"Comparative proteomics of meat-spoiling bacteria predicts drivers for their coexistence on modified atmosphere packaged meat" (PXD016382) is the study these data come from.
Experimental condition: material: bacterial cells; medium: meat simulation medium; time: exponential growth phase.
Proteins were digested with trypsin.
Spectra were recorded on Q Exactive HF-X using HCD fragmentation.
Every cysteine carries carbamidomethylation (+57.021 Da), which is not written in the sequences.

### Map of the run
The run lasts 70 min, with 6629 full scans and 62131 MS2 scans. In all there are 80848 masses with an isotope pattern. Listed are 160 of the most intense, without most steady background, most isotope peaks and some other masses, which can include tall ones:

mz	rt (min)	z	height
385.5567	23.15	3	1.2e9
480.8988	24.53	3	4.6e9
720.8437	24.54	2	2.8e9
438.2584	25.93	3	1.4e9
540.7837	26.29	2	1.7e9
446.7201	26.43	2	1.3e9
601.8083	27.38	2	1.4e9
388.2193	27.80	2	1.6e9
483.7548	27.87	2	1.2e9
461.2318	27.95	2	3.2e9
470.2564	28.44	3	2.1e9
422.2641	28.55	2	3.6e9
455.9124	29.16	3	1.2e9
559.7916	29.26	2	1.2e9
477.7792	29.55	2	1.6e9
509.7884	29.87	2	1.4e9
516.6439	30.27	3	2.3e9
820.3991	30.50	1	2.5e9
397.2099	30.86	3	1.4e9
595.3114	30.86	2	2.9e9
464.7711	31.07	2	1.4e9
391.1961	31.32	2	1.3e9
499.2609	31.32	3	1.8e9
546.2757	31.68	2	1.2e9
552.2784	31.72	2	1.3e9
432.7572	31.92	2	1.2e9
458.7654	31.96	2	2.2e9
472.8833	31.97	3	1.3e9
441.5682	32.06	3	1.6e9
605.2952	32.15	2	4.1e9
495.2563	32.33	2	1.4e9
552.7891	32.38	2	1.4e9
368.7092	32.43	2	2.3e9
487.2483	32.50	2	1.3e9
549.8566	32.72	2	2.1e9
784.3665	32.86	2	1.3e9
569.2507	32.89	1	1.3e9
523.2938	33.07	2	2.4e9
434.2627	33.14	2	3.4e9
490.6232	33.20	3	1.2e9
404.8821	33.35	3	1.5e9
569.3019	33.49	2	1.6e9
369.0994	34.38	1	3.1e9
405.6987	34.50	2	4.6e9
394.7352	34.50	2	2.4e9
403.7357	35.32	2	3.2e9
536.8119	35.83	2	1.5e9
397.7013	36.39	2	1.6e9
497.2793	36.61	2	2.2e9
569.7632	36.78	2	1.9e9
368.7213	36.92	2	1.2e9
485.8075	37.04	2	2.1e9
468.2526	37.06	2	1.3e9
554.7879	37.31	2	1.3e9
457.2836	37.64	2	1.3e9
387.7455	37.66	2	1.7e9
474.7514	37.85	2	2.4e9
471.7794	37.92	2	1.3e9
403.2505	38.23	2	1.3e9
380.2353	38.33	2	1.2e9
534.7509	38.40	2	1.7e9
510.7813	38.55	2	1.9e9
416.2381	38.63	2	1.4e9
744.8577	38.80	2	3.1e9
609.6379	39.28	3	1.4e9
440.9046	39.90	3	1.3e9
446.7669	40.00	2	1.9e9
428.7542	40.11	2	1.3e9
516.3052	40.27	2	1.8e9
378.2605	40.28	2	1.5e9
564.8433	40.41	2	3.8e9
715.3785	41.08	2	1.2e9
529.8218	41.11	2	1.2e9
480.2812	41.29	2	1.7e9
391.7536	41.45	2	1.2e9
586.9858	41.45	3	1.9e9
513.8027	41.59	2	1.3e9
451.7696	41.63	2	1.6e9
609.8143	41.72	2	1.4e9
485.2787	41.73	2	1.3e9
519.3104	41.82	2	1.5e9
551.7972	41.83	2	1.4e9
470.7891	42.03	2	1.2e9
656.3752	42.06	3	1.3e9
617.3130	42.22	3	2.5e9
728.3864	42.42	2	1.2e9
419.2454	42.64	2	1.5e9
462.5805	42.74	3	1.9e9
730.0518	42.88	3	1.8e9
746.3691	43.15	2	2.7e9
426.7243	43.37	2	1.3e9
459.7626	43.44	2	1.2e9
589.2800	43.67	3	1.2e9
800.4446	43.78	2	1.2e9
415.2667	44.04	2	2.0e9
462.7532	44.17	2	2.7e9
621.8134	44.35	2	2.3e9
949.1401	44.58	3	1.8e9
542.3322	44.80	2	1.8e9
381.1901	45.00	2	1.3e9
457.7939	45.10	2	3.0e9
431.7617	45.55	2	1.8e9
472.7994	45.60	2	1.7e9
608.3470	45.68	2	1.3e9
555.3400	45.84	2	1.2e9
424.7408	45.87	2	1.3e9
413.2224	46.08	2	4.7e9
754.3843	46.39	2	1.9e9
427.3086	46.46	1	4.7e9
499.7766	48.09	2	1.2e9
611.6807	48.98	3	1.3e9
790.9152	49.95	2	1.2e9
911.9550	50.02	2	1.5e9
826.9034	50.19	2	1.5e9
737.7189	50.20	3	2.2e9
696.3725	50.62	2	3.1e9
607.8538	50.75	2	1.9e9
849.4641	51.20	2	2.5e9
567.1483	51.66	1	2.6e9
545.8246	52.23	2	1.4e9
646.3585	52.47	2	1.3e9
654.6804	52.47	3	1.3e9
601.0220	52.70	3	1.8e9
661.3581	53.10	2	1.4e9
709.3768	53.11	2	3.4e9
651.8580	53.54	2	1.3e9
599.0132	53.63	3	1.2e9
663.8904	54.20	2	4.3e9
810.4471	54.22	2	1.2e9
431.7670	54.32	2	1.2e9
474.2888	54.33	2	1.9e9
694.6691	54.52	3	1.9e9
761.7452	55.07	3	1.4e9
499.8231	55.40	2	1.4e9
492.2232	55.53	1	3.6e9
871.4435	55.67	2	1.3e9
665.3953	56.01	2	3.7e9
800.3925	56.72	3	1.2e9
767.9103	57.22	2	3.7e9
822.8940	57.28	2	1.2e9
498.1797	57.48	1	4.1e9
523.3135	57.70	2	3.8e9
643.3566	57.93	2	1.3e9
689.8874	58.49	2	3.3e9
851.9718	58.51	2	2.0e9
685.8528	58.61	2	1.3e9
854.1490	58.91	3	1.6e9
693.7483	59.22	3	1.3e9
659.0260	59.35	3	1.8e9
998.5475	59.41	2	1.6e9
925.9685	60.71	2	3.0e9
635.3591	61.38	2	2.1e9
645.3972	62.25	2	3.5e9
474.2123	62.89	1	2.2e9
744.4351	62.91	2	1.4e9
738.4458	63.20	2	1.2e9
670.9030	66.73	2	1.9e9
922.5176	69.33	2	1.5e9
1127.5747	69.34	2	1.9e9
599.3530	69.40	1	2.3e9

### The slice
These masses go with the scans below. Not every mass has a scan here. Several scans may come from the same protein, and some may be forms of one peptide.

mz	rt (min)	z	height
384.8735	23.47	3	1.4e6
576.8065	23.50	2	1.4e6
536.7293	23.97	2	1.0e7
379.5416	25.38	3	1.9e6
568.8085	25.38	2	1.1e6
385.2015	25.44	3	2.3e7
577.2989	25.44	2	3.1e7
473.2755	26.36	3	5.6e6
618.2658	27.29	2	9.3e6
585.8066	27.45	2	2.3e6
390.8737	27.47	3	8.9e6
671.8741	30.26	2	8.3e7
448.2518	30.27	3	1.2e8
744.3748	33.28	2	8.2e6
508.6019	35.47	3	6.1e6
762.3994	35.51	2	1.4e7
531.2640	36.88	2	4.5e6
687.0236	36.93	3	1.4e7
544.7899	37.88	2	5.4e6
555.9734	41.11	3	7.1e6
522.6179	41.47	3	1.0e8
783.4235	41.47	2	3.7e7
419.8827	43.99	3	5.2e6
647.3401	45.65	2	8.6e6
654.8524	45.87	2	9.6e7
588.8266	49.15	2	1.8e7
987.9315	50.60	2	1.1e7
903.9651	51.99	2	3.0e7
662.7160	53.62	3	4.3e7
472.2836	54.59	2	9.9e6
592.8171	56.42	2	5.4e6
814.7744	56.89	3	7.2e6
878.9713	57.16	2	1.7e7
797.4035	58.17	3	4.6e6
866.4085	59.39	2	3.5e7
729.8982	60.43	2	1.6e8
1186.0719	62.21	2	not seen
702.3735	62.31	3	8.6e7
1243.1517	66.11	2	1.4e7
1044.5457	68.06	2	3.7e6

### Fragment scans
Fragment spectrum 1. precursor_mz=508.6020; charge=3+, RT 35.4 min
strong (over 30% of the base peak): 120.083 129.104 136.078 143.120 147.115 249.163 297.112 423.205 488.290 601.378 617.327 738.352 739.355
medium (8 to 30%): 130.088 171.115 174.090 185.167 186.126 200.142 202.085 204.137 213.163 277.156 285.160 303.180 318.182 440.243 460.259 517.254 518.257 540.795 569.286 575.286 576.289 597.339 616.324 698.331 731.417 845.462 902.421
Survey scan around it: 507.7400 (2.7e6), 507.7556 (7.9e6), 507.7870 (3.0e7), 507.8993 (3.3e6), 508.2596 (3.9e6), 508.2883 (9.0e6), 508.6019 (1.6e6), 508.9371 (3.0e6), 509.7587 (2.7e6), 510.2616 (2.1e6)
What it could be:
  NSELAGKEFTAATGK: 0.90
Protein: Lipoprotein (RAK27_10515, A0AAW9K2Y8)
Fragment assignments:
Imm-F: 120.083
y1-H2O: 129.104
y1-NH3: 130.088
y1: 147.115
a2: 174.090
y2-H2O: 186.126
b2: 202.085
y2: 204.137
y11++: 540.795
y12++: 597.339

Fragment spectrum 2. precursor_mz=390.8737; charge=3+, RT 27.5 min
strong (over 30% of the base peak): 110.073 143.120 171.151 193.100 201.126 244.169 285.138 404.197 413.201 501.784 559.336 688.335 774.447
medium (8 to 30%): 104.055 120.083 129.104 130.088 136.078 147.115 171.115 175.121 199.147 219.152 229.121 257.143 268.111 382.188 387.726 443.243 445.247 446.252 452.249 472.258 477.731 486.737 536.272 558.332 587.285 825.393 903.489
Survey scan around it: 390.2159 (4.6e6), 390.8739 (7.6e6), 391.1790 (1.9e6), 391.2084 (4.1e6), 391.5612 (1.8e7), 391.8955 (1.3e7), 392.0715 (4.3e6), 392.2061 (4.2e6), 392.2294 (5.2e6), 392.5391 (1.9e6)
What it could be:
  VVFHTDNNPK: 0.99
Protein: Two-component system activity regulator YycH (yycH, A0AAW9K5I2)
Fragment assignments:
Imm-H: 110.073
Imm-F: 120.083
y1-H2O: 129.104
y1-NH3: 130.088
y1: 147.115
a2: 171.151
b2: 199.147
y2: 244.169
y5-H2O++: 285.138
y7-H2O++: 404.197
y7++: 413.201
y4: 472.258
y8-H2O++: 477.731
y8++: 486.737
y9++: 536.272
y5: 587.285
y6: 688.335
y7: 825.393

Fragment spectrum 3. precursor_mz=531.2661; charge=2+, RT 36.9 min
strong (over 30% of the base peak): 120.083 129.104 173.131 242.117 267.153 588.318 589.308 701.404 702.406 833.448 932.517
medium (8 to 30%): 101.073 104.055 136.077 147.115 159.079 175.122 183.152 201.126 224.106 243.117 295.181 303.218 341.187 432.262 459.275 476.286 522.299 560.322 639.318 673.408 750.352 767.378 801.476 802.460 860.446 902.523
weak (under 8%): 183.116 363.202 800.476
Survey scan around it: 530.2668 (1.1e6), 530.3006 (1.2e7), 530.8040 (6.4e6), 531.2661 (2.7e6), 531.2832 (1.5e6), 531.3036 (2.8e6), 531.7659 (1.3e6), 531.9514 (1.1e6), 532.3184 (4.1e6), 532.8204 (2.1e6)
What it could be:
  FFQYNNTK: 0.90
Protein: Two-component system activity regulator YycH (yycH, A0AAW9K5I2)
Fragment assignments:
Imm-F: 120.083
Imm-Y: 136.077
y1: 147.115
a2: 267.153
y5: 639.318
y6-NH3: 750.352
y6: 767.378

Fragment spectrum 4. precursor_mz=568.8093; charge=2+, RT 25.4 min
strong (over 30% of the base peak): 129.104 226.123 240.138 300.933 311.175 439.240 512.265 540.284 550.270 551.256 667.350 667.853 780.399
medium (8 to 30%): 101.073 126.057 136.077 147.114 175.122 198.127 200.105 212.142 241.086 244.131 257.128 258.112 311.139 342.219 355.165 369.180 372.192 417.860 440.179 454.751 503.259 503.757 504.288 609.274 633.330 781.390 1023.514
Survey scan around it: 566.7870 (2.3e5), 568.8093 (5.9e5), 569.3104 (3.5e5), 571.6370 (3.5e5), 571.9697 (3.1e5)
What it could be:
  IN[Deamidated]KFETQQK: 0.99
Protein: Lipoprotein (RAK27_10515, A0AAW9K2Y8)
Fragment assignments:
Imm-Q: 101.073
y1-H2O: 129.104
y1: 147.114
b4-NH3++: 244.131
y7++: 454.751
y8-H2O++: 503.259
y8-NH3++: 503.757
b4: 504.288
y8++: 512.265
b5: 633.330
y6: 780.399
y8: 1023.514

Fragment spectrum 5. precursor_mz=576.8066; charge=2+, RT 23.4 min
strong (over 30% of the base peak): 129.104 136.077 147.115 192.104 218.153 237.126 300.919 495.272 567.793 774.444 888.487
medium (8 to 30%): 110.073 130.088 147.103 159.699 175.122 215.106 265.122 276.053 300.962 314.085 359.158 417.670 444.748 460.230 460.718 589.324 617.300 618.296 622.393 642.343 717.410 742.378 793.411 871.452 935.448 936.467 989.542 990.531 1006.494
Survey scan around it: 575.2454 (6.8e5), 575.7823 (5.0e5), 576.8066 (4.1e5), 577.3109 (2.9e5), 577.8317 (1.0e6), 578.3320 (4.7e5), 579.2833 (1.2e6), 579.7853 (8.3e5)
What it could be:
  YTNGKLEEAK: 0.99
Protein: Lipoprotein (RAK27_10515, A0AAW9K2Y8)
Fragment assignments:
y1-H2O: 129.104
y1-NH3: 130.088
Imm-Y: 136.077
y1: 147.115
y2: 218.153
a2: 237.126
b2: 265.122
y8++: 444.748
y9++: 495.272
parent-H2O++: 567.793
y5: 589.324
y7: 774.444
y8-NH3: 871.452
y8: 888.487
b8: 935.448
y9: 989.542
b9: 1006.494

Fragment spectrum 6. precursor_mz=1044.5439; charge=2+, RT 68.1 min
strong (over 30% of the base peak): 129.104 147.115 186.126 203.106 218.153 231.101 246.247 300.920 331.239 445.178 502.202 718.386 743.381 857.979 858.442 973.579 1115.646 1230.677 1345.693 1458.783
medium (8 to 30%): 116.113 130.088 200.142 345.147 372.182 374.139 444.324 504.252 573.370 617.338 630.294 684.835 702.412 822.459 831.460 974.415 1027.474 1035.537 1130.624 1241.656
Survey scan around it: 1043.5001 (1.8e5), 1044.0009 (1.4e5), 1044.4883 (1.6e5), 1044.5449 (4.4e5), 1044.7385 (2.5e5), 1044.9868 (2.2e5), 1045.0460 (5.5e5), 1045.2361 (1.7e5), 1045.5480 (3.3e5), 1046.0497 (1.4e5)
What it could be:
  [Gln->pyro-Glu]-QFDAGKLDDAAGTIEELLAK: 0.99
Protein: Lipoprotein (RAK27_10515, A0AAW9K2Y8)
Fragment assignments:
y1-H2O: 129.104
y1-NH3: 130.088
y1: 147.115
internal GK: 186.126
y2-H2O: 200.142
y2: 218.153
y3: 331.239
internal IEE: 372.182
b3: 374.139
y4: 444.324
b4: 445.178
b5: 502.202
y5: 573.370
b6: 630.294
b14-H2O++: 684.835
y6: 702.412
b7: 743.381
y16++: 822.459
y17++: 857.979
y9: 973.579
parent-H2O++: 1035.537
y11: 1115.646
y12: 1230.677
y13: 1345.693
y14: 1458.783

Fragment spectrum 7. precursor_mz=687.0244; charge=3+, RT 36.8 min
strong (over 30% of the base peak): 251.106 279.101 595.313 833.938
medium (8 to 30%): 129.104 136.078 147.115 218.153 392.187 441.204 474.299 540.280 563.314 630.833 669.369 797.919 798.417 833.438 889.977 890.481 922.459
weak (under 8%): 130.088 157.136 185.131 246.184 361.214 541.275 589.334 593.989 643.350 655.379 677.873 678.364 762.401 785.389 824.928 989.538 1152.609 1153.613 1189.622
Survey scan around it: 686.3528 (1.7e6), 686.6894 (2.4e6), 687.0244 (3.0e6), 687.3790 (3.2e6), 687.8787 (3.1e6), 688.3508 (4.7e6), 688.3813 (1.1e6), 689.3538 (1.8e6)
What it could be:
  DYIAAENKYTNGKLEEAK isolated at M+2: 0.90
Protein: Lipoprotein (RAK27_10515, A0AAW9K2Y8)
Fragment assignments:
y1-H2O: 129.104
y1-NH3: 130.088
Imm-Y: 136.078
y1: 147.115
y2: 218.153
a2: 251.106
b2: 279.101
b3: 392.187
y5: 589.334
y13++: 762.401
y14++: 797.919
y14++ M+1: 798.417
y15-NH3++: 824.928
y15++: 833.438
y15++ M+1: 833.938
y16++: 889.977
y16++ M+1: 890.481
y9: 989.538
y10: 1152.609
y10 M+1: 1153.613

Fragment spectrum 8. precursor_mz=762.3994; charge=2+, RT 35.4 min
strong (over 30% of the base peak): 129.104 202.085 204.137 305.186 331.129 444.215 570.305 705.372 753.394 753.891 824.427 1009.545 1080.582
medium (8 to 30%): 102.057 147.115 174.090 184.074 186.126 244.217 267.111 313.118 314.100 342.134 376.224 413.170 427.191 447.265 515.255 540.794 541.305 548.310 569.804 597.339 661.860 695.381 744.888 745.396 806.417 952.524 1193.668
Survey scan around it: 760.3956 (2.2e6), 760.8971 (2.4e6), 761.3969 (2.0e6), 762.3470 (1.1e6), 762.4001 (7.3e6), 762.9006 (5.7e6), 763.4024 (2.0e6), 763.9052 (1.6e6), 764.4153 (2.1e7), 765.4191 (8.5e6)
The same neutral mass as scan 1, at another charge and at about the same time. Shared peaks include that scan's b2, y1, y2, y11++ and y12++.
What it could be:
  NSELAGKEFTAATGK: 0.99
Protein: Lipoprotein (RAK27_10515, A0AAW9K2Y8)
Fragment assignments:
Imm-E: 102.057
y1-H2O: 129.104
y1: 147.115
a2: 174.090
b2-H2O: 184.074
y2-H2O: 186.126
b2: 202.085
y2: 204.137
y3: 305.186
b3-H2O: 313.118
b3-NH3: 314.100
b3: 331.129
y4: 376.224
b4-NH3: 427.191
b4: 444.215
y5: 447.265
b5: 515.255
y11++: 540.794
y6: 548.310
y12++: 597.339
y13++: 661.860
y7: 695.381
y14++: 705.372
parent-H2O++: 753.394
parent-NH3++: 753.891
y8-H2O: 806.417
y8: 824.427
y9: 952.524
y10: 1009.545
y11: 1080.582
y12: 1193.668

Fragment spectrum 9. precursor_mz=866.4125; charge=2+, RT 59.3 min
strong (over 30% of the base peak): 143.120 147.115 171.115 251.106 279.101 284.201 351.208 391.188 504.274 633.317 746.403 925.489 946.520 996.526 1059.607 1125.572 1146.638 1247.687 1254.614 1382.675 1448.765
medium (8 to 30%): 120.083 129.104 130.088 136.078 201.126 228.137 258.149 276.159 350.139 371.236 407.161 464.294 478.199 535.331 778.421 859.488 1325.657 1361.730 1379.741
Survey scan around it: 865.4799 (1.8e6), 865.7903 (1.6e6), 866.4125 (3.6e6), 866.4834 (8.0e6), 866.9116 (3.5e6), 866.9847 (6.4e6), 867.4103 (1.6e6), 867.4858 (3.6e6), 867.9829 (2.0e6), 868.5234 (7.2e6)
What it could be:
  DYAGAEEAFNEALGFK: 0.99
Protein: Lipoprotein (RAK27_10515, A0AAW9K2Y8)
Fragment assignments:
Imm-F: 120.083
y1-H2O: 129.104
y1-NH3: 130.088
Imm-Y: 136.078
y1: 147.115
a2: 251.106
b2: 279.101
b3: 350.139
y3: 351.208
b4: 407.161
y4: 464.294
b5: 478.199
y5: 535.331
y7: 778.421
y8: 925.489
y9: 996.526
y10: 1125.572
y11: 1254.614
y12: 1325.657
y13: 1382.675
Likely co-fragmented peptide: GLLSNTSISILEIDEK, 2+, precursor 866.48. Ions: b2 171.115, y2 276.159, b3 284.201, b4 371.236, y3 391.188, y4 504.274, y5 633.317, y6 746.403, y7 859.488, y8 946.520, y9 1059.607, y10 1146.638, y11 1247.687, y12 1361.730, y13 1448.765

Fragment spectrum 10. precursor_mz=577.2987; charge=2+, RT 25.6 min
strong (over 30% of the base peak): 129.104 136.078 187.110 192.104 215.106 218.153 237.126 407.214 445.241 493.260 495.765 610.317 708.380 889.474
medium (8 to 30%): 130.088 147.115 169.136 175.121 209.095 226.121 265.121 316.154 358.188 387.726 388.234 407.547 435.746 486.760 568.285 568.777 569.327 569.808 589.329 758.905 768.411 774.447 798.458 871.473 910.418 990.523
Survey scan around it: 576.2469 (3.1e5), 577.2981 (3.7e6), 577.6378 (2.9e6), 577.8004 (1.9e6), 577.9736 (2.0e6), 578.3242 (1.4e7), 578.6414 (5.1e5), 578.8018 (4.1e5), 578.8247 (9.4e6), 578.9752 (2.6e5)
Against scan 5, the neutral mass is about 0.98 Da heavier. Recurring here: scan 5's b2, y1, y2, y5 and y7. Shifted by that mass, divided by the ion's charge: scan 5's y8 to 889.474, y8++ to 445.241, y9 to 990.523, y9++ to 495.765.
What it could be:
  YTN[Deamidated]GKLEEAK: 0.99
Protein: Lipoprotein (RAK27_10515, A0AAW9K2Y8)
Fragment assignments:
y1-H2O: 129.104
y1-NH3: 130.088
Imm-Y: 136.078
y1: 147.115
y2: 218.153
a2: 237.126
b2: 265.121
y7++: 387.726
y8++: 445.241
y9-H2O++: 486.760
y9++: 495.765
y5: 589.329
y7: 774.447
y8: 889.474
y9: 990.523

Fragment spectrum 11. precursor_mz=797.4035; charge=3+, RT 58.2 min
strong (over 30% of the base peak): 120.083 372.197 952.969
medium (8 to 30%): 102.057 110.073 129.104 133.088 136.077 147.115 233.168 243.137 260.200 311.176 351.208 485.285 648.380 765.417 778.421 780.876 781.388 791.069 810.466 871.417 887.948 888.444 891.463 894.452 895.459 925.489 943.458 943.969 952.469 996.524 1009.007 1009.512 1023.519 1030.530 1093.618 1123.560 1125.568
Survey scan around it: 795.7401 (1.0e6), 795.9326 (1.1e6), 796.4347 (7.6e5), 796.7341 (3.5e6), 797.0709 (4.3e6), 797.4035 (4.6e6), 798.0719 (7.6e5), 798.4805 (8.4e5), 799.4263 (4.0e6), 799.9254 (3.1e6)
What it could be:
  QSIAEKDYAGAEEAFNEALGFK isolated at M+2: 0.90
Protein: Lipoprotein (RAK27_10515, A0AAW9K2Y8)
Fragment assignments:
Imm-E: 102.057
Imm-F: 120.083
y1-H2O: 129.104
Imm-Y: 136.077
y1: 147.115
b3-H2O: 311.176
y3: 351.208
y7: 778.421
y8: 925.489
y9: 996.524
y10: 1125.568

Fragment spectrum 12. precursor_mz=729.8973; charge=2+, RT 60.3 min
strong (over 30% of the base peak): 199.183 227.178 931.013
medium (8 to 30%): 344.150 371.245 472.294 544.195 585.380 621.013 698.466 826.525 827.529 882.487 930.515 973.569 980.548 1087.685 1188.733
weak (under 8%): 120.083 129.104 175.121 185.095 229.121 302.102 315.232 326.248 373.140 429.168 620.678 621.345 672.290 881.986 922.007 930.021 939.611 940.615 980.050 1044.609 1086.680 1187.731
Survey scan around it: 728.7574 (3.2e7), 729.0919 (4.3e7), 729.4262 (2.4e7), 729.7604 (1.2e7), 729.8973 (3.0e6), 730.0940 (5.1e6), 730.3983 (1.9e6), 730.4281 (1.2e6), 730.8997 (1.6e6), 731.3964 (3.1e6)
What it could be:
  LDDAAGTIEELLAK: 0.90
Protein: Lipoprotein (RAK27_10515, A0AAW9K2Y8)
Fragment assignments:
b2: 229.121
b3: 344.150
y9: 973.569
y10: 1044.609

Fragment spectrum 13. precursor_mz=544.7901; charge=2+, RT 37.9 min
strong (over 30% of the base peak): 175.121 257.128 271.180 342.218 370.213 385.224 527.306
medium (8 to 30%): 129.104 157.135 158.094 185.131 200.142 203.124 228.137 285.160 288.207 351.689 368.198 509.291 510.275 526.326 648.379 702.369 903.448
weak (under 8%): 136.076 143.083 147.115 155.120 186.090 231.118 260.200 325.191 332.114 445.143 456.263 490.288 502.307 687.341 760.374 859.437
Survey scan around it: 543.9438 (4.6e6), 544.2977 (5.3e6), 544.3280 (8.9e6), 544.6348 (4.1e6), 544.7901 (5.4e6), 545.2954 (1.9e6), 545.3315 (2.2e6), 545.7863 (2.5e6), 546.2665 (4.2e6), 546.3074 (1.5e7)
What it could be:
  LASNPDLMAR isolated at M+1: 0.65
Protein: Two-component system activity regulator YycH (yycH, A0AAW9K5I2), if the peptide is right
Fragment assignments:
a2: 157.135
y1-NH3: 158.094
y1: 175.121
b2: 185.131
y6++: 351.689
b4-H2O: 368.198
y4: 490.288
y6: 702.369
y8: 903.448

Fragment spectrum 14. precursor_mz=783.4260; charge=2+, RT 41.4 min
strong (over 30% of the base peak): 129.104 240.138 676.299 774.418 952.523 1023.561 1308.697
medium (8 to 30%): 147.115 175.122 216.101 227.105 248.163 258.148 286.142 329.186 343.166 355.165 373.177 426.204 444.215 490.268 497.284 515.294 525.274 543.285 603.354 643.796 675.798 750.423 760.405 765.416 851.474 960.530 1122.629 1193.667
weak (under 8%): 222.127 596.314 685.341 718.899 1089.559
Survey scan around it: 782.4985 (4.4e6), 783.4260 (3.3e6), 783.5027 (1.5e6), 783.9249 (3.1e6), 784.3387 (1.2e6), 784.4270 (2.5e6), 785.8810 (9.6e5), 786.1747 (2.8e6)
What it could be:
  EKDAVATTFLNQTK: 0.99
Protein: Lipoprotein (RAK27_10515, A0AAW9K2Y8)
Fragment assignments:
y1-H2O: 129.104
y1: 147.115
b2-H2O: 240.138
y2: 248.163
b2: 258.148
internal DAV: 286.142
b3-H2O: 355.165
b3: 373.177
b4-H2O: 426.204
b4: 444.215
y4: 490.268
b5-H2O: 525.274
b5: 543.285
b6-H2O: 596.314
y5: 603.354
y13++: 718.899
y6: 750.423
parent-H2O++: 774.418
y7: 851.474
y8: 952.523
y9: 1023.561
y10: 1122.629
y11: 1193.667
y12: 1308.697

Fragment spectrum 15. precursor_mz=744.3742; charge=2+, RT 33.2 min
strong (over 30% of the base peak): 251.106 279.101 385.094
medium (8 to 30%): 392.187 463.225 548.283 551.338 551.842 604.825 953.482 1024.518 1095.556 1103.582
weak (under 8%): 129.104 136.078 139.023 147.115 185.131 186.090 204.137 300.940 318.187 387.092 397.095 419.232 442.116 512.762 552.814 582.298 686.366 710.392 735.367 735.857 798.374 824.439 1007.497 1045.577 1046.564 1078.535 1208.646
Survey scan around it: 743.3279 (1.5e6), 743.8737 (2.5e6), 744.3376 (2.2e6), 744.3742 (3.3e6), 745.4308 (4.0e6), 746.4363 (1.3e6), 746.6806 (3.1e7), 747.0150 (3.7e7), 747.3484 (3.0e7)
What it could be:
  DYIAAENKYTNGK isolated at M+1: 0.99
Protein: Lipoprotein (RAK27_10515, A0AAW9K2Y8)
Fragment assignments:
y1-H2O: 129.104
Imm-Y: 136.078
y1: 147.115
internal IA: 185.131
y2: 204.137
a2: 251.106
b2: 279.101
b3: 392.187
y4: 419.232
b4: 463.225
y9++: 512.762
y10++: 548.283
y5: 582.298
y11++: 604.825
y6: 710.392
y7: 824.439
y8: 953.482
y9-NH3: 1007.497
y9: 1024.518
y10-NH3: 1078.535
y10: 1095.556
y11: 1208.646

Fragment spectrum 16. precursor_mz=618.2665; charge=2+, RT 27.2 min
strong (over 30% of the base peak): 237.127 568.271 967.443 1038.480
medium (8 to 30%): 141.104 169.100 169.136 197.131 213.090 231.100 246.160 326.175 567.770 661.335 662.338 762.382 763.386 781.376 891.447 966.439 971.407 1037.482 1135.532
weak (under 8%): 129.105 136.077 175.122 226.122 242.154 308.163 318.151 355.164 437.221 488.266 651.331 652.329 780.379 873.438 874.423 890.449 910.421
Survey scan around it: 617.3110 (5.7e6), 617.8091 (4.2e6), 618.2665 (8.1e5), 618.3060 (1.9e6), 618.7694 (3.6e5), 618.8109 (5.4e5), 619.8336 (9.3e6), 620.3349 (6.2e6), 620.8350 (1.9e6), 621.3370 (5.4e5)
What it could be:
  TYNDEDYTSK: 0.60
Protein: Two-component system activity regulator YycH (yycH, A0AAW9K5I2), if the peptide is right
Fragment assignments:
Imm-Y: 136.077
a2: 237.127
y8: 971.407

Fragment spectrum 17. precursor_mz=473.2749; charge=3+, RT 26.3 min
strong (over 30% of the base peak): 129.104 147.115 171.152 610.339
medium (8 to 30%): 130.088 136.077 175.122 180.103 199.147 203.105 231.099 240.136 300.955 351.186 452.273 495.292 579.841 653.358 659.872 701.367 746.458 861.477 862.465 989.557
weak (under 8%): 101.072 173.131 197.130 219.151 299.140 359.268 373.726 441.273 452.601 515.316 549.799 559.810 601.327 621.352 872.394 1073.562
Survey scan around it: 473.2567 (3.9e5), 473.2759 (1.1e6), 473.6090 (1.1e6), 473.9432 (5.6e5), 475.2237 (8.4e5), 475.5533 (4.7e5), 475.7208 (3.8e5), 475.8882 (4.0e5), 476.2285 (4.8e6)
What it could be:
  VVTEKN[Deamidated]GSKDLVK: 0.99
Protein: Lipoprotein (RAK27_10515, A0AAW9K2Y8)
Fragment assignments:
y1-H2O: 129.104
y1-NH3: 130.088
y1: 147.115
a2: 171.152
b2: 199.147
internal TE-CO: 203.105
internal TE: 231.099
y3: 359.268
y7++: 373.726
y9++: 495.292
y10++: 559.810
y11-H2O++: 601.327
y11++: 610.339
y12++: 659.872
y7: 746.458
y8: 861.477
y9: 989.557

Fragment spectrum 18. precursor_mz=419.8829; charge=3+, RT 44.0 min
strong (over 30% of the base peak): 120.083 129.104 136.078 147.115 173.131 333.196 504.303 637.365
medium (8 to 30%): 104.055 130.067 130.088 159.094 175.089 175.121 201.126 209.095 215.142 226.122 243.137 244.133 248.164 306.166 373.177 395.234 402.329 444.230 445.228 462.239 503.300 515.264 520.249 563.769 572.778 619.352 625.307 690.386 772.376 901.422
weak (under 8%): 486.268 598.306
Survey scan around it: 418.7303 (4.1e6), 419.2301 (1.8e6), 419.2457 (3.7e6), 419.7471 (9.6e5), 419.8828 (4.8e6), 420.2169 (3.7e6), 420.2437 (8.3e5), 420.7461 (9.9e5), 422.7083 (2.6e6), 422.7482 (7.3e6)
What it could be:
  LDKEFYEWK: 0.99
Protein: Two-component system activity regulator YycH (yycH, A0AAW9K5I2)
Fragment assignments:
Imm-F: 120.083
y1-H2O: 129.104
y1-NH3: 130.088
Imm-Y: 136.078
y1: 147.115
Imm-W: 159.094
a2: 201.126
internal DK: 244.133
y2: 333.196
internal DKE: 373.177
y3-H2O: 444.230
y3: 462.239
y7++: 515.264
internal DKEF: 520.249
y8-H2O++: 563.769
y8++: 572.778
y4: 625.307
y5: 772.376
y6: 901.422

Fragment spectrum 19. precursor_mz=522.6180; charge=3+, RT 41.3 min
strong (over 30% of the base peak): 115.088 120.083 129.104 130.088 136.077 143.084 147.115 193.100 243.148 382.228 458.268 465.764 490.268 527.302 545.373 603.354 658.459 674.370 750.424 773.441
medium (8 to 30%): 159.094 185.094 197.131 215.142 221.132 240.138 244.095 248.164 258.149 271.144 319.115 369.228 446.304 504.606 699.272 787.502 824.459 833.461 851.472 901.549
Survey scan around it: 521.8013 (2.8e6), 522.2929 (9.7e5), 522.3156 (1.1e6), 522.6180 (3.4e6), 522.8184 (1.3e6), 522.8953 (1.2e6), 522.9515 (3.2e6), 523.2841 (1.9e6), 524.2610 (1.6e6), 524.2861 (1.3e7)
Same neutral mass as scan 14, at another charge and at about the same time. Shared peaks include that scan's b2, y1, y2, y4, y5, y6 and y7.
What it could be:
  EKDAVATTFLNQTK: 0.99
Protein: Lipoprotein (RAK27_10515, A0AAW9K2Y8)
Fragment assignments:
Imm-F: 120.083
y1-H2O: 129.104
y1-NH3: 130.088
y1: 147.115
b2-H2O: 240.138
y2: 248.164
b2: 258.149
y4: 490.268
y5: 603.354
y6: 750.424
y7-H2O: 833.461
y7: 851.472
Likely co-fragmented peptide: AANEIVTVVK, 2+, precursor 522.32. Ions: b2 143.084, y4 446.304, y5 545.373, y6 658.459, y7 787.502, y8 901.549

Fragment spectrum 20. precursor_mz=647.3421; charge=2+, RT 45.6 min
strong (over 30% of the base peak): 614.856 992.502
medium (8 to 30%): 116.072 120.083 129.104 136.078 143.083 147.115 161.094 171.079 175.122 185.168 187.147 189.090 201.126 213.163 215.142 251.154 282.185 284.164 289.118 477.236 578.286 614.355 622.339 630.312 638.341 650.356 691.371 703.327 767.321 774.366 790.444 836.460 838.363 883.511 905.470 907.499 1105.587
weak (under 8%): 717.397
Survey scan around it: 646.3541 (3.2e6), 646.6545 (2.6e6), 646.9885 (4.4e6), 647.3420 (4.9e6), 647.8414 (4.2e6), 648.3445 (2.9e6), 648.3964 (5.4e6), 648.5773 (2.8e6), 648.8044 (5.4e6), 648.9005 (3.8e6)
What it could be:
  STLSDVLTSNEK: 0.99
Protein: Two-component system activity regulator YycH (yycH, A0AAW9K5I2)
Fragment assignments:
y1-H2O: 129.104
y1: 147.115
a2: 161.094
b2-H2O: 171.079
b2: 189.090
b3-H2O: 284.164
y4: 477.236
y5: 578.286
y6: 691.371
y7: 790.444
y8: 905.470
y9: 992.502
y10: 1105.587

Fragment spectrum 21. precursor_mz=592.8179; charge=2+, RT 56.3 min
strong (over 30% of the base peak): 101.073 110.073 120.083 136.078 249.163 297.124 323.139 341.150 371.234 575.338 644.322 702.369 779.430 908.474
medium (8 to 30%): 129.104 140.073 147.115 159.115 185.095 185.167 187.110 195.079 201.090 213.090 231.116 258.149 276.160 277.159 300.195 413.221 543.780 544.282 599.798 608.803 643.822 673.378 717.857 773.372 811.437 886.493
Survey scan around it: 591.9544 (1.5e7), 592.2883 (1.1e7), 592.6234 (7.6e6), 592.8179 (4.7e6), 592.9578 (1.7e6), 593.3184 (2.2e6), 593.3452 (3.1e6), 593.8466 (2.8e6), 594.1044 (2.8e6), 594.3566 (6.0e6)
What it could be:
  YIEGFPVFGR: 0.90
Protein: Two-component system activity regulator YycH (yycH, A0AAW9K5I2)
Fragment assignments:
Imm-F: 120.083
Imm-Y: 136.078
a2: 249.163
b2: 277.159
y5: 575.338
y7: 779.430
y8: 908.474

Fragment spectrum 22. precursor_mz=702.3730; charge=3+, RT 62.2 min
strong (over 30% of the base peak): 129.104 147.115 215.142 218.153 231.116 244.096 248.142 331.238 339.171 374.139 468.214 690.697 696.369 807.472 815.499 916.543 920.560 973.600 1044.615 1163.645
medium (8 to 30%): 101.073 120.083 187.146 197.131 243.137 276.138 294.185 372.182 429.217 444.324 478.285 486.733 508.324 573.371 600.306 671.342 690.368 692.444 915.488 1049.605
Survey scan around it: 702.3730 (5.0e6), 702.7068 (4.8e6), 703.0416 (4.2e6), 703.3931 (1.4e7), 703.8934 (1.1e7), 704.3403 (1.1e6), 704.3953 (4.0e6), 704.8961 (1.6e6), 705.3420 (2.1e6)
Compared with scan 6, the neutral mass is about 17.02 Da heavier. The peaks in common include scan 6's y1, y2, y3, y4 and y5.
What it could be:
  QFDAGKLDDAAGTIEELLAK: 0.90
Protein: Lipoprotein (RAK27_10515, A0AAW9K2Y8)
Fragment assignments:
a1: 101.073
Imm-F: 120.083
y1-H2O: 129.104
y1: 147.115
internal TI-CO: 187.146
internal TI-H2O: 197.131
internal TI: 215.142
y2: 218.153
internal IE: 243.137
internal DAG: 244.096
a2: 248.142
b2: 276.138
y3: 331.238
internal IEE: 372.182
b3-NH3: 374.139
b8-H2O++: 429.217
y4: 444.324
y9-H2O++: 478.285
b9-H2O++: 486.733
y5: 573.371
parent-H2O+++: 696.369
y7: 815.499
y18++: 915.488
y8: 916.543
y10: 1044.615

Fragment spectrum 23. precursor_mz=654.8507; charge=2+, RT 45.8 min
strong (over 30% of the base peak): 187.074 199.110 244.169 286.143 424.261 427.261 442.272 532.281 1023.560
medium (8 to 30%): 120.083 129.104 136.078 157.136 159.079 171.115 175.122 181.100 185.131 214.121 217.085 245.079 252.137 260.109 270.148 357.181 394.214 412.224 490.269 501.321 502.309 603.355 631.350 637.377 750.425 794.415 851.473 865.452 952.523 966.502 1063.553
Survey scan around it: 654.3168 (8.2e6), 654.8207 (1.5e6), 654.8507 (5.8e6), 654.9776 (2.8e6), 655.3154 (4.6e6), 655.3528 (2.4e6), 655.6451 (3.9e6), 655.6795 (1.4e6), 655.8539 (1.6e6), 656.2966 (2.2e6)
Compared with scan 19, this peptide measures about 257.15 Da lighter. Shared peaks include that scan's y4, y5, y6 and y7.
What it could be:
  DAVATTFLNQTK: 0.99
Protein: Lipoprotein (RAK27_10515, A0AAW9K2Y8)
Fragment assignments:
Imm-F: 120.083
y1-H2O: 129.104
a2: 159.079
b2: 187.074
b3: 286.143
b4: 357.181
y4: 490.269
y5: 603.355
y6: 750.425
y7: 851.473
y8: 952.523
y9: 1023.560
Likely co-fragmented peptide: DEPTAYEVLDR, 2+, precursor 654.32. Ions: y1 175.122, b2 245.079, y4 502.309, y5 631.350, y6 794.415, y7 865.452, y8 966.502, y9 1063.553

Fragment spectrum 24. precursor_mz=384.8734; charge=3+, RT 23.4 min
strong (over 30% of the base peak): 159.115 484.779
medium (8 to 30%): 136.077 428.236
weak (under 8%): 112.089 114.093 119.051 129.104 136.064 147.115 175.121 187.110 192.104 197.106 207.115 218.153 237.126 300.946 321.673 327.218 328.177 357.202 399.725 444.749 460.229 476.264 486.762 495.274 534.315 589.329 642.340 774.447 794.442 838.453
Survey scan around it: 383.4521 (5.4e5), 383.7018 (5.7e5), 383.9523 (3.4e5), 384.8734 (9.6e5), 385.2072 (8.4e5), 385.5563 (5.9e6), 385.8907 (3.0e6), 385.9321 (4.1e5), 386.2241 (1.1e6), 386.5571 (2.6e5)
Same neutral mass as scan 5, in a different charge state and at about the same time. Shared peaks include that scan's y1, y2, y5, y7, y8++ and y9++.
What it could be:
  YTNGKLEEAK: 0.90
Protein: Lipoprotein (RAK27_10515, A0AAW9K2Y8)
Fragment assignments:
y1-H2O: 129.104
Imm-Y: 136.077
y1: 147.115
y2: 218.153
a2: 237.126
y8++: 444.749
y9-NH3++: 486.762
y9++: 495.274
y5: 589.329
y7: 774.447

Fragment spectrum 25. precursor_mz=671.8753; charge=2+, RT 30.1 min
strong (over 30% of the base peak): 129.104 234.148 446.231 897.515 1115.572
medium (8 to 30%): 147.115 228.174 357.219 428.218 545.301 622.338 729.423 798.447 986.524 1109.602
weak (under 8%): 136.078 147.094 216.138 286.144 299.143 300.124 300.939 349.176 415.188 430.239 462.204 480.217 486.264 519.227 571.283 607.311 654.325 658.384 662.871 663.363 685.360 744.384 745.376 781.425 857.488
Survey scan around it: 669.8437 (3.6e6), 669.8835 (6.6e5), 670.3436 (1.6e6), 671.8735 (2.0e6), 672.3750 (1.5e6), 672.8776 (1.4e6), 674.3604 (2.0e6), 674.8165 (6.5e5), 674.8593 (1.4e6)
What it could be:
  VKEEQAIVPDSK: 0.99
Protein: Lipoprotein (RAK27_10515, A0AAW9K2Y8)
Fragment assignments:
y1-H2O: 129.104
y1: 147.115
y2-H2O: 216.138
b2: 228.174
y2: 234.148
internal PDS: 300.124
y3: 349.176
b3: 357.219
y4-H2O: 428.218
y4: 446.231
b4: 486.264
y5: 545.301
y11++: 622.338
y6: 658.384
parent-H2O++: 662.871
parent-NH3++: 663.363
b6: 685.360
y7: 729.423
b7-NH3: 781.425
b7: 798.447
y8: 857.488
b8: 897.515
y9: 986.524
b10: 1109.602
y10: 1115.572

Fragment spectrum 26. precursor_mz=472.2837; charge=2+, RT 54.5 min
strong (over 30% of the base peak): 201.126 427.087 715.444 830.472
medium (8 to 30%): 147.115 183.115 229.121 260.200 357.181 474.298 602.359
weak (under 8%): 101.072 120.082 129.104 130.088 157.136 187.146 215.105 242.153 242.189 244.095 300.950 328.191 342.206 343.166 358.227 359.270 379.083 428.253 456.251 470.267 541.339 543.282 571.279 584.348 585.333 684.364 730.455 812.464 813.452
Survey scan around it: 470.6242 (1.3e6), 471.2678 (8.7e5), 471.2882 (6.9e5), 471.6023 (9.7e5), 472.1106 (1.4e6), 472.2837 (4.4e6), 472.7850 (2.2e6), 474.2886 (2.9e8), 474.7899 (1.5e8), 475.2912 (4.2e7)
What it could be:
  LDLQDVLK: 0.99
Protein: Two-component system activity regulator YycH (yycH, A0AAW9K5I2)
Fragment assignments:
Imm-Q: 101.072
y1-H2O: 129.104
y1-NH3: 130.088
y1: 147.115
a2: 201.126
internal DV: 215.105
b2: 229.121
internal LQ: 242.153
y2-H2O: 242.189
internal QD: 244.095
y2: 260.200
internal DVL: 328.191
b3: 342.206
internal QDV: 343.166
internal DLQ: 357.181
y6++: 358.227
y3: 359.270
internal LQDV: 456.251
b4: 470.267
y4: 474.298
y5-H2O: 584.348
y5-NH3: 585.333
y5: 602.359
b6: 684.364
y6: 715.444
y7-H2O: 812.464
y7-NH3: 813.452
y7: 830.472

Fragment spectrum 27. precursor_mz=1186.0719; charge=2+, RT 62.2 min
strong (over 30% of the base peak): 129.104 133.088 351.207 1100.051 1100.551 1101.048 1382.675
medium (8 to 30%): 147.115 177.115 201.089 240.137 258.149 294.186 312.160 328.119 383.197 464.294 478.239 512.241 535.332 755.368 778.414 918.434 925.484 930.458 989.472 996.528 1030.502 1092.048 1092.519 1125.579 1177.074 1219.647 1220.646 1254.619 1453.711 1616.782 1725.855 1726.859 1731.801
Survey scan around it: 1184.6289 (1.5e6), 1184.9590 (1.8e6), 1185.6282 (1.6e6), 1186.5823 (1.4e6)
Against scan 9, the neutral mass is about 639.32 Da heavier. Shared peaks include that scan's y4, y5, y7, y8, y9, y10, y11 and y13. Moved by the same mass: that scan's b2 to 918.434 (b8 here), b3 to 989.472 (b9 here).
What it could be:
  [Gln->pyro-Glu]-QSIAEKDYAGAEEAFNEALGFK: 0.99
Protein: Lipoprotein (RAK27_10515, A0AAW9K2Y8)
Fragment assignments:
y1-H2O: 129.104
y1: 147.115
internal AE: 201.089
internal EK-H2O: 240.137
internal EK: 258.149
y2: 294.186
b3: 312.160
y3: 351.207
b4: 383.197
y4: 464.294
internal KDYA: 478.239
b5: 512.241
y5: 535.332
b7: 755.368
y7: 778.414
b8: 918.434
y8: 925.484
y17++: 930.458
b9: 989.472
y9: 996.528
y19++: 1030.502
y10: 1125.579
parent-H2O++: 1177.074
y11: 1254.619
y13: 1382.675
y14: 1453.711
y15: 1616.782
y16: 1731.801

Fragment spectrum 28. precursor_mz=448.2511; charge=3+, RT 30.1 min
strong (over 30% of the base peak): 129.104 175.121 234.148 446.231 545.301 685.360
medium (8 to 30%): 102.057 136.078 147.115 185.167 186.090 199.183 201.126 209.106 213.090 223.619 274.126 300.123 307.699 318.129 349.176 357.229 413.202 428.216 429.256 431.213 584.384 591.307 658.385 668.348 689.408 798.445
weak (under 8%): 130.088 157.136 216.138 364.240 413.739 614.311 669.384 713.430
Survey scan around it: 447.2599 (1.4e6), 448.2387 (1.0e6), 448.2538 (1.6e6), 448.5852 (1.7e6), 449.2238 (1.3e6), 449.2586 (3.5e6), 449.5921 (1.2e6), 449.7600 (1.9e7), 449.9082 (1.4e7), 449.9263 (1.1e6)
The same neutral mass as scan 25, at another charge and at about the same time. The peaks in common include that scan's b6, b7, y1, y2, y3, y4, y5 and y6.
What it could be:
  VKEEQAIVPDSK: 0.99
Protein: Lipoprotein (RAK27_10515, A0AAW9K2Y8)
Fragment assignments:
Imm-E: 102.057
y1-H2O: 129.104
y1-NH3: 130.088
y1: 147.115
internal PD: 213.090
y2-H2O: 216.138
y4++: 223.619
y2: 234.148
internal PDS: 300.123
y3: 349.176
y4-H2O: 428.216
y4: 446.231
y5: 545.301
y6: 658.385
b6: 685.360
b7: 798.445

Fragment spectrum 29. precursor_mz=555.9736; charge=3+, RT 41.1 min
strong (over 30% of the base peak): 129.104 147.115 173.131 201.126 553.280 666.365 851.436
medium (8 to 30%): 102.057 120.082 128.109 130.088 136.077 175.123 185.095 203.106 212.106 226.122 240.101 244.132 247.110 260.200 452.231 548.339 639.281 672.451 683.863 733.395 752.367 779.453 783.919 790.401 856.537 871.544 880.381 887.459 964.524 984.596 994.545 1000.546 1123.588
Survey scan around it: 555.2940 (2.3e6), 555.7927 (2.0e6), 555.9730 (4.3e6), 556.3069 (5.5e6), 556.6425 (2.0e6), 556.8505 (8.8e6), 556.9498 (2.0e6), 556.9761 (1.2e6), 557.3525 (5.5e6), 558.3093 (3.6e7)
What it could be:
  VTVDKETNILTYNR: 0.99
Protein: Two-component system activity regulator YycH (yycH, A0AAW9K5I2)
Fragment assignments:
Imm-E: 102.057
Imm-Y: 136.077
a2: 173.131
y1: 175.123
b2: 201.126
internal DK: 244.132
y3: 452.231
y4: 553.280
y5: 666.365
y11++: 683.863
y12++: 733.395
y6: 779.453
y13++: 783.919
b8: 887.459
y8: 994.545
b9: 1000.546
y9: 1123.588

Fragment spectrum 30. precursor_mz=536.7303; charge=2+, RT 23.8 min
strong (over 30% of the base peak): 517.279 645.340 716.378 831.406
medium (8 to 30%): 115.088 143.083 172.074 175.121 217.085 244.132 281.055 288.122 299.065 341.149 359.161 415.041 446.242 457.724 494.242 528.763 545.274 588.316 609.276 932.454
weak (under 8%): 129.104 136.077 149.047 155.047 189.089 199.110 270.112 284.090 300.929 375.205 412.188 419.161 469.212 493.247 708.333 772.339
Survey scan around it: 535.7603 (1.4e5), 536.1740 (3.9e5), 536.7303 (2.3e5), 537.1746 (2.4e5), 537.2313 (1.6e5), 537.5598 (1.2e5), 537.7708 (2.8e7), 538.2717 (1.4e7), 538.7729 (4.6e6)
What it could be:
  GNEYDTAM[Oxidation]R: 0.90
Protein: Lipoprotein (RAK27_10515, A0AAW9K2Y8)
Fragment assignments:
Imm-Y: 136.077
b2-NH3: 155.047
b2: 172.074
y1: 175.121
b3-NH3: 284.090
y4: 494.242
y5-CH4SO: 545.274
y5: 609.276
y6: 772.339

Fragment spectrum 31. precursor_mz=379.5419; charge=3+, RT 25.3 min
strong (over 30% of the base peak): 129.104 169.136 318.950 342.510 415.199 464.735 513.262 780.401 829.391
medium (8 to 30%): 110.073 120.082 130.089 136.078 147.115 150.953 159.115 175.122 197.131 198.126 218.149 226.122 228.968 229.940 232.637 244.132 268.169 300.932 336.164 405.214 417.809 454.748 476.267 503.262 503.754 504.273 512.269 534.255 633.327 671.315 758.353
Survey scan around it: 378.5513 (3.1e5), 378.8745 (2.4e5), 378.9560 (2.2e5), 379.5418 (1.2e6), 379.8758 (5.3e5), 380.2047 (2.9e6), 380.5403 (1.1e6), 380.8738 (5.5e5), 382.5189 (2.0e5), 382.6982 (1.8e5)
Same neutral mass as scan 4, at another charge and at about the same time. The peaks in common include that scan's b5, y1, y6, y7++ and y8++.
What it could be:
  IN[Deamidated]KFETQQK: 0.99
Protein: Lipoprotein (RAK27_10515, A0AAW9K2Y8)
Fragment assignments:
Imm-F: 120.082
y1-H2O: 129.104
y1-NH3: 130.089
y1: 147.115
b4-NH3++: 244.132
y7++: 454.748
y8-H2O++: 503.262
y8-NH3++: 503.754
b4: 504.273
y8++: 512.269
b5: 633.327
y6: 780.401

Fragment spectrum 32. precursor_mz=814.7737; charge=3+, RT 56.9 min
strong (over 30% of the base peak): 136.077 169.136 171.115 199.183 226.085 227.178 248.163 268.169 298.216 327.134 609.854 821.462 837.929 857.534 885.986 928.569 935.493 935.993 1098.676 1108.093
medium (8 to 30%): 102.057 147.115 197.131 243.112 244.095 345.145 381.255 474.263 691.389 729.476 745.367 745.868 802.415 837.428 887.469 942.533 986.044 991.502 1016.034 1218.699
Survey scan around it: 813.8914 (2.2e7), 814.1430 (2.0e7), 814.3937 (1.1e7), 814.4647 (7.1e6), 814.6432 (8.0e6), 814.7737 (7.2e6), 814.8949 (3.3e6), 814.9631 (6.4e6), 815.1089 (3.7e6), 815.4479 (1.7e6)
What it could be:
  LGEGNSLEFIYPTARPFSTLTK isolated at M+1: 0.85
Protein: Two-component system activity regulator YycH (yycH, A0AAW9K5I2)
Fragment assignments:
Imm-E: 102.057
Imm-Y: 136.077
y1: 147.115
b2: 171.115
internal GEG-H2O: 226.085
internal GEG: 244.095
y2: 248.163
y11++: 609.854
y12++: 691.389
y14++: 821.462
y15++: 885.986
y16++: 942.533
y17++: 986.044
y11: 1218.699

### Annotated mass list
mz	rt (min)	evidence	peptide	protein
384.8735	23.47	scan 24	YTNGKLEEAK	Lipoprotein (A0AAW9K2Y8)
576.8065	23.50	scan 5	YTNGKLEEAK	Lipoprotein (A0AAW9K2Y8)
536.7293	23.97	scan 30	GNEYDTAM[Oxidation]R	Lipoprotein (A0AAW9K2Y8)
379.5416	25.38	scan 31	IN[Deamidated]KFETQQK	Lipoprotein (A0AAW9K2Y8)
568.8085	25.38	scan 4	IN[Deamidated]KFETQQK	Lipoprotein (A0AAW9K2Y8)
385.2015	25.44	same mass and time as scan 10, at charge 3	YTN[Deamidated]GKLEEAK	Lipoprotein (A0AAW9K2Y8)
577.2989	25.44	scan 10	YTN[Deamidated]GKLEEAK	Lipoprotein (A0AAW9K2Y8)
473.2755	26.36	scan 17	VVTEKN[Deamidated]GSKDLVK	Lipoprotein (A0AAW9K2Y8)
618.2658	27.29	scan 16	TYNDEDYTSK (uncertain)	yycH, if the peptide is right
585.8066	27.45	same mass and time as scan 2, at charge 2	VVFHTDNNPK	yycH
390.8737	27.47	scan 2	VVFHTDNNPK	yycH
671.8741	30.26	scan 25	VKEEQAIVPDSK	Lipoprotein (A0AAW9K2Y8)
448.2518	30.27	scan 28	VKEEQAIVPDSK	Lipoprotein (A0AAW9K2Y8)
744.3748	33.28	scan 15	DYIAAENKYTNGK isolated at M+1	Lipoprotein (A0AAW9K2Y8)
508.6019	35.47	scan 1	NSELAGKEFTAATGK	Lipoprotein (A0AAW9K2Y8)
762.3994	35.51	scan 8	NSELAGKEFTAATGK	Lipoprotein (A0AAW9K2Y8)
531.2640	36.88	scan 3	FFQYNNTK	yycH
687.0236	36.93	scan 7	DYIAAENKYTNGKLEEAK isolated at M+2	Lipoprotein (A0AAW9K2Y8)
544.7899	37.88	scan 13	LASNPDLMAR isolated at M+1 (uncertain)	yycH, if the peptide is right
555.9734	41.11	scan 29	VTVDKETNILTYNR	yycH
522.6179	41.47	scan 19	EKDAVATTFLNQTK	Lipoprotein (A0AAW9K2Y8)
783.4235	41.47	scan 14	EKDAVATTFLNQTK	Lipoprotein (A0AAW9K2Y8)
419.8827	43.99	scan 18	LDKEFYEWK	yycH
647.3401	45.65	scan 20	STLSDVLTSNEK	yycH
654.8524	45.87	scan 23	DAVATTFLNQTK	Lipoprotein (A0AAW9K2Y8)
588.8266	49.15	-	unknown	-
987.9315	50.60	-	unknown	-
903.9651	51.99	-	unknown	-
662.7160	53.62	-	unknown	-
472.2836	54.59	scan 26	LDLQDVLK	yycH
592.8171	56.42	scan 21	YIEGFPVFGR	yycH
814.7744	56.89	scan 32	LGEGNSLEFIYPTARPFSTLTK isolated at M+1	yycH
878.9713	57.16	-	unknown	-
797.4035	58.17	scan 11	QSIAEKDYAGAEEAFNEALGFK isolated at M+2	Lipoprotein (A0AAW9K2Y8)
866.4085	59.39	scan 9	DYAGAEEAFNEALGFK	Lipoprotein (A0AAW9K2Y8)
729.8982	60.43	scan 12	LDDAAGTIEELLAK	Lipoprotein (A0AAW9K2Y8)
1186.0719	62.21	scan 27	[Gln->pyro-Glu]-QSIAEKDYAGAEEAFNEALGFK	Lipoprotein (A0AAW9K2Y8)
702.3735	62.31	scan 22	QFDAGKLDDAAGTIEELLAK	Lipoprotein (A0AAW9K2Y8)
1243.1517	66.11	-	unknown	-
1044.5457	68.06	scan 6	[Gln->pyro-Glu]-QFDAGKLDDAAGTIEELLAK	Lipoprotein (A0AAW9K2Y8)

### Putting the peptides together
- Scans 1, 4, 5, 6, 7, 8, 9, 10, 11, 12, 14, 15, 17, 19, 22, 23, 24, 25, 27, 28, 30 and 31: 14 peptides of Lipoprotein (RAK27_10515, A0AAW9K2Y8). These scans cover residues 36-44, 48-101, 107-119, 128-136, 148-167, 196-207 and 213-227 of its 355 residues.
- Scans 2, 3, 18, 20, 21, 26, 29 and 32: 8 peptides of Two-component system activity regulator YycH (yycH, A0AAW9K5I2). These scans cover residues 60-69, 80-88, 107-128, 176-187, 257-270, 277-284, 302-309 and 317-326 of its 447 residues. Scans 13 and 16 may belong here too.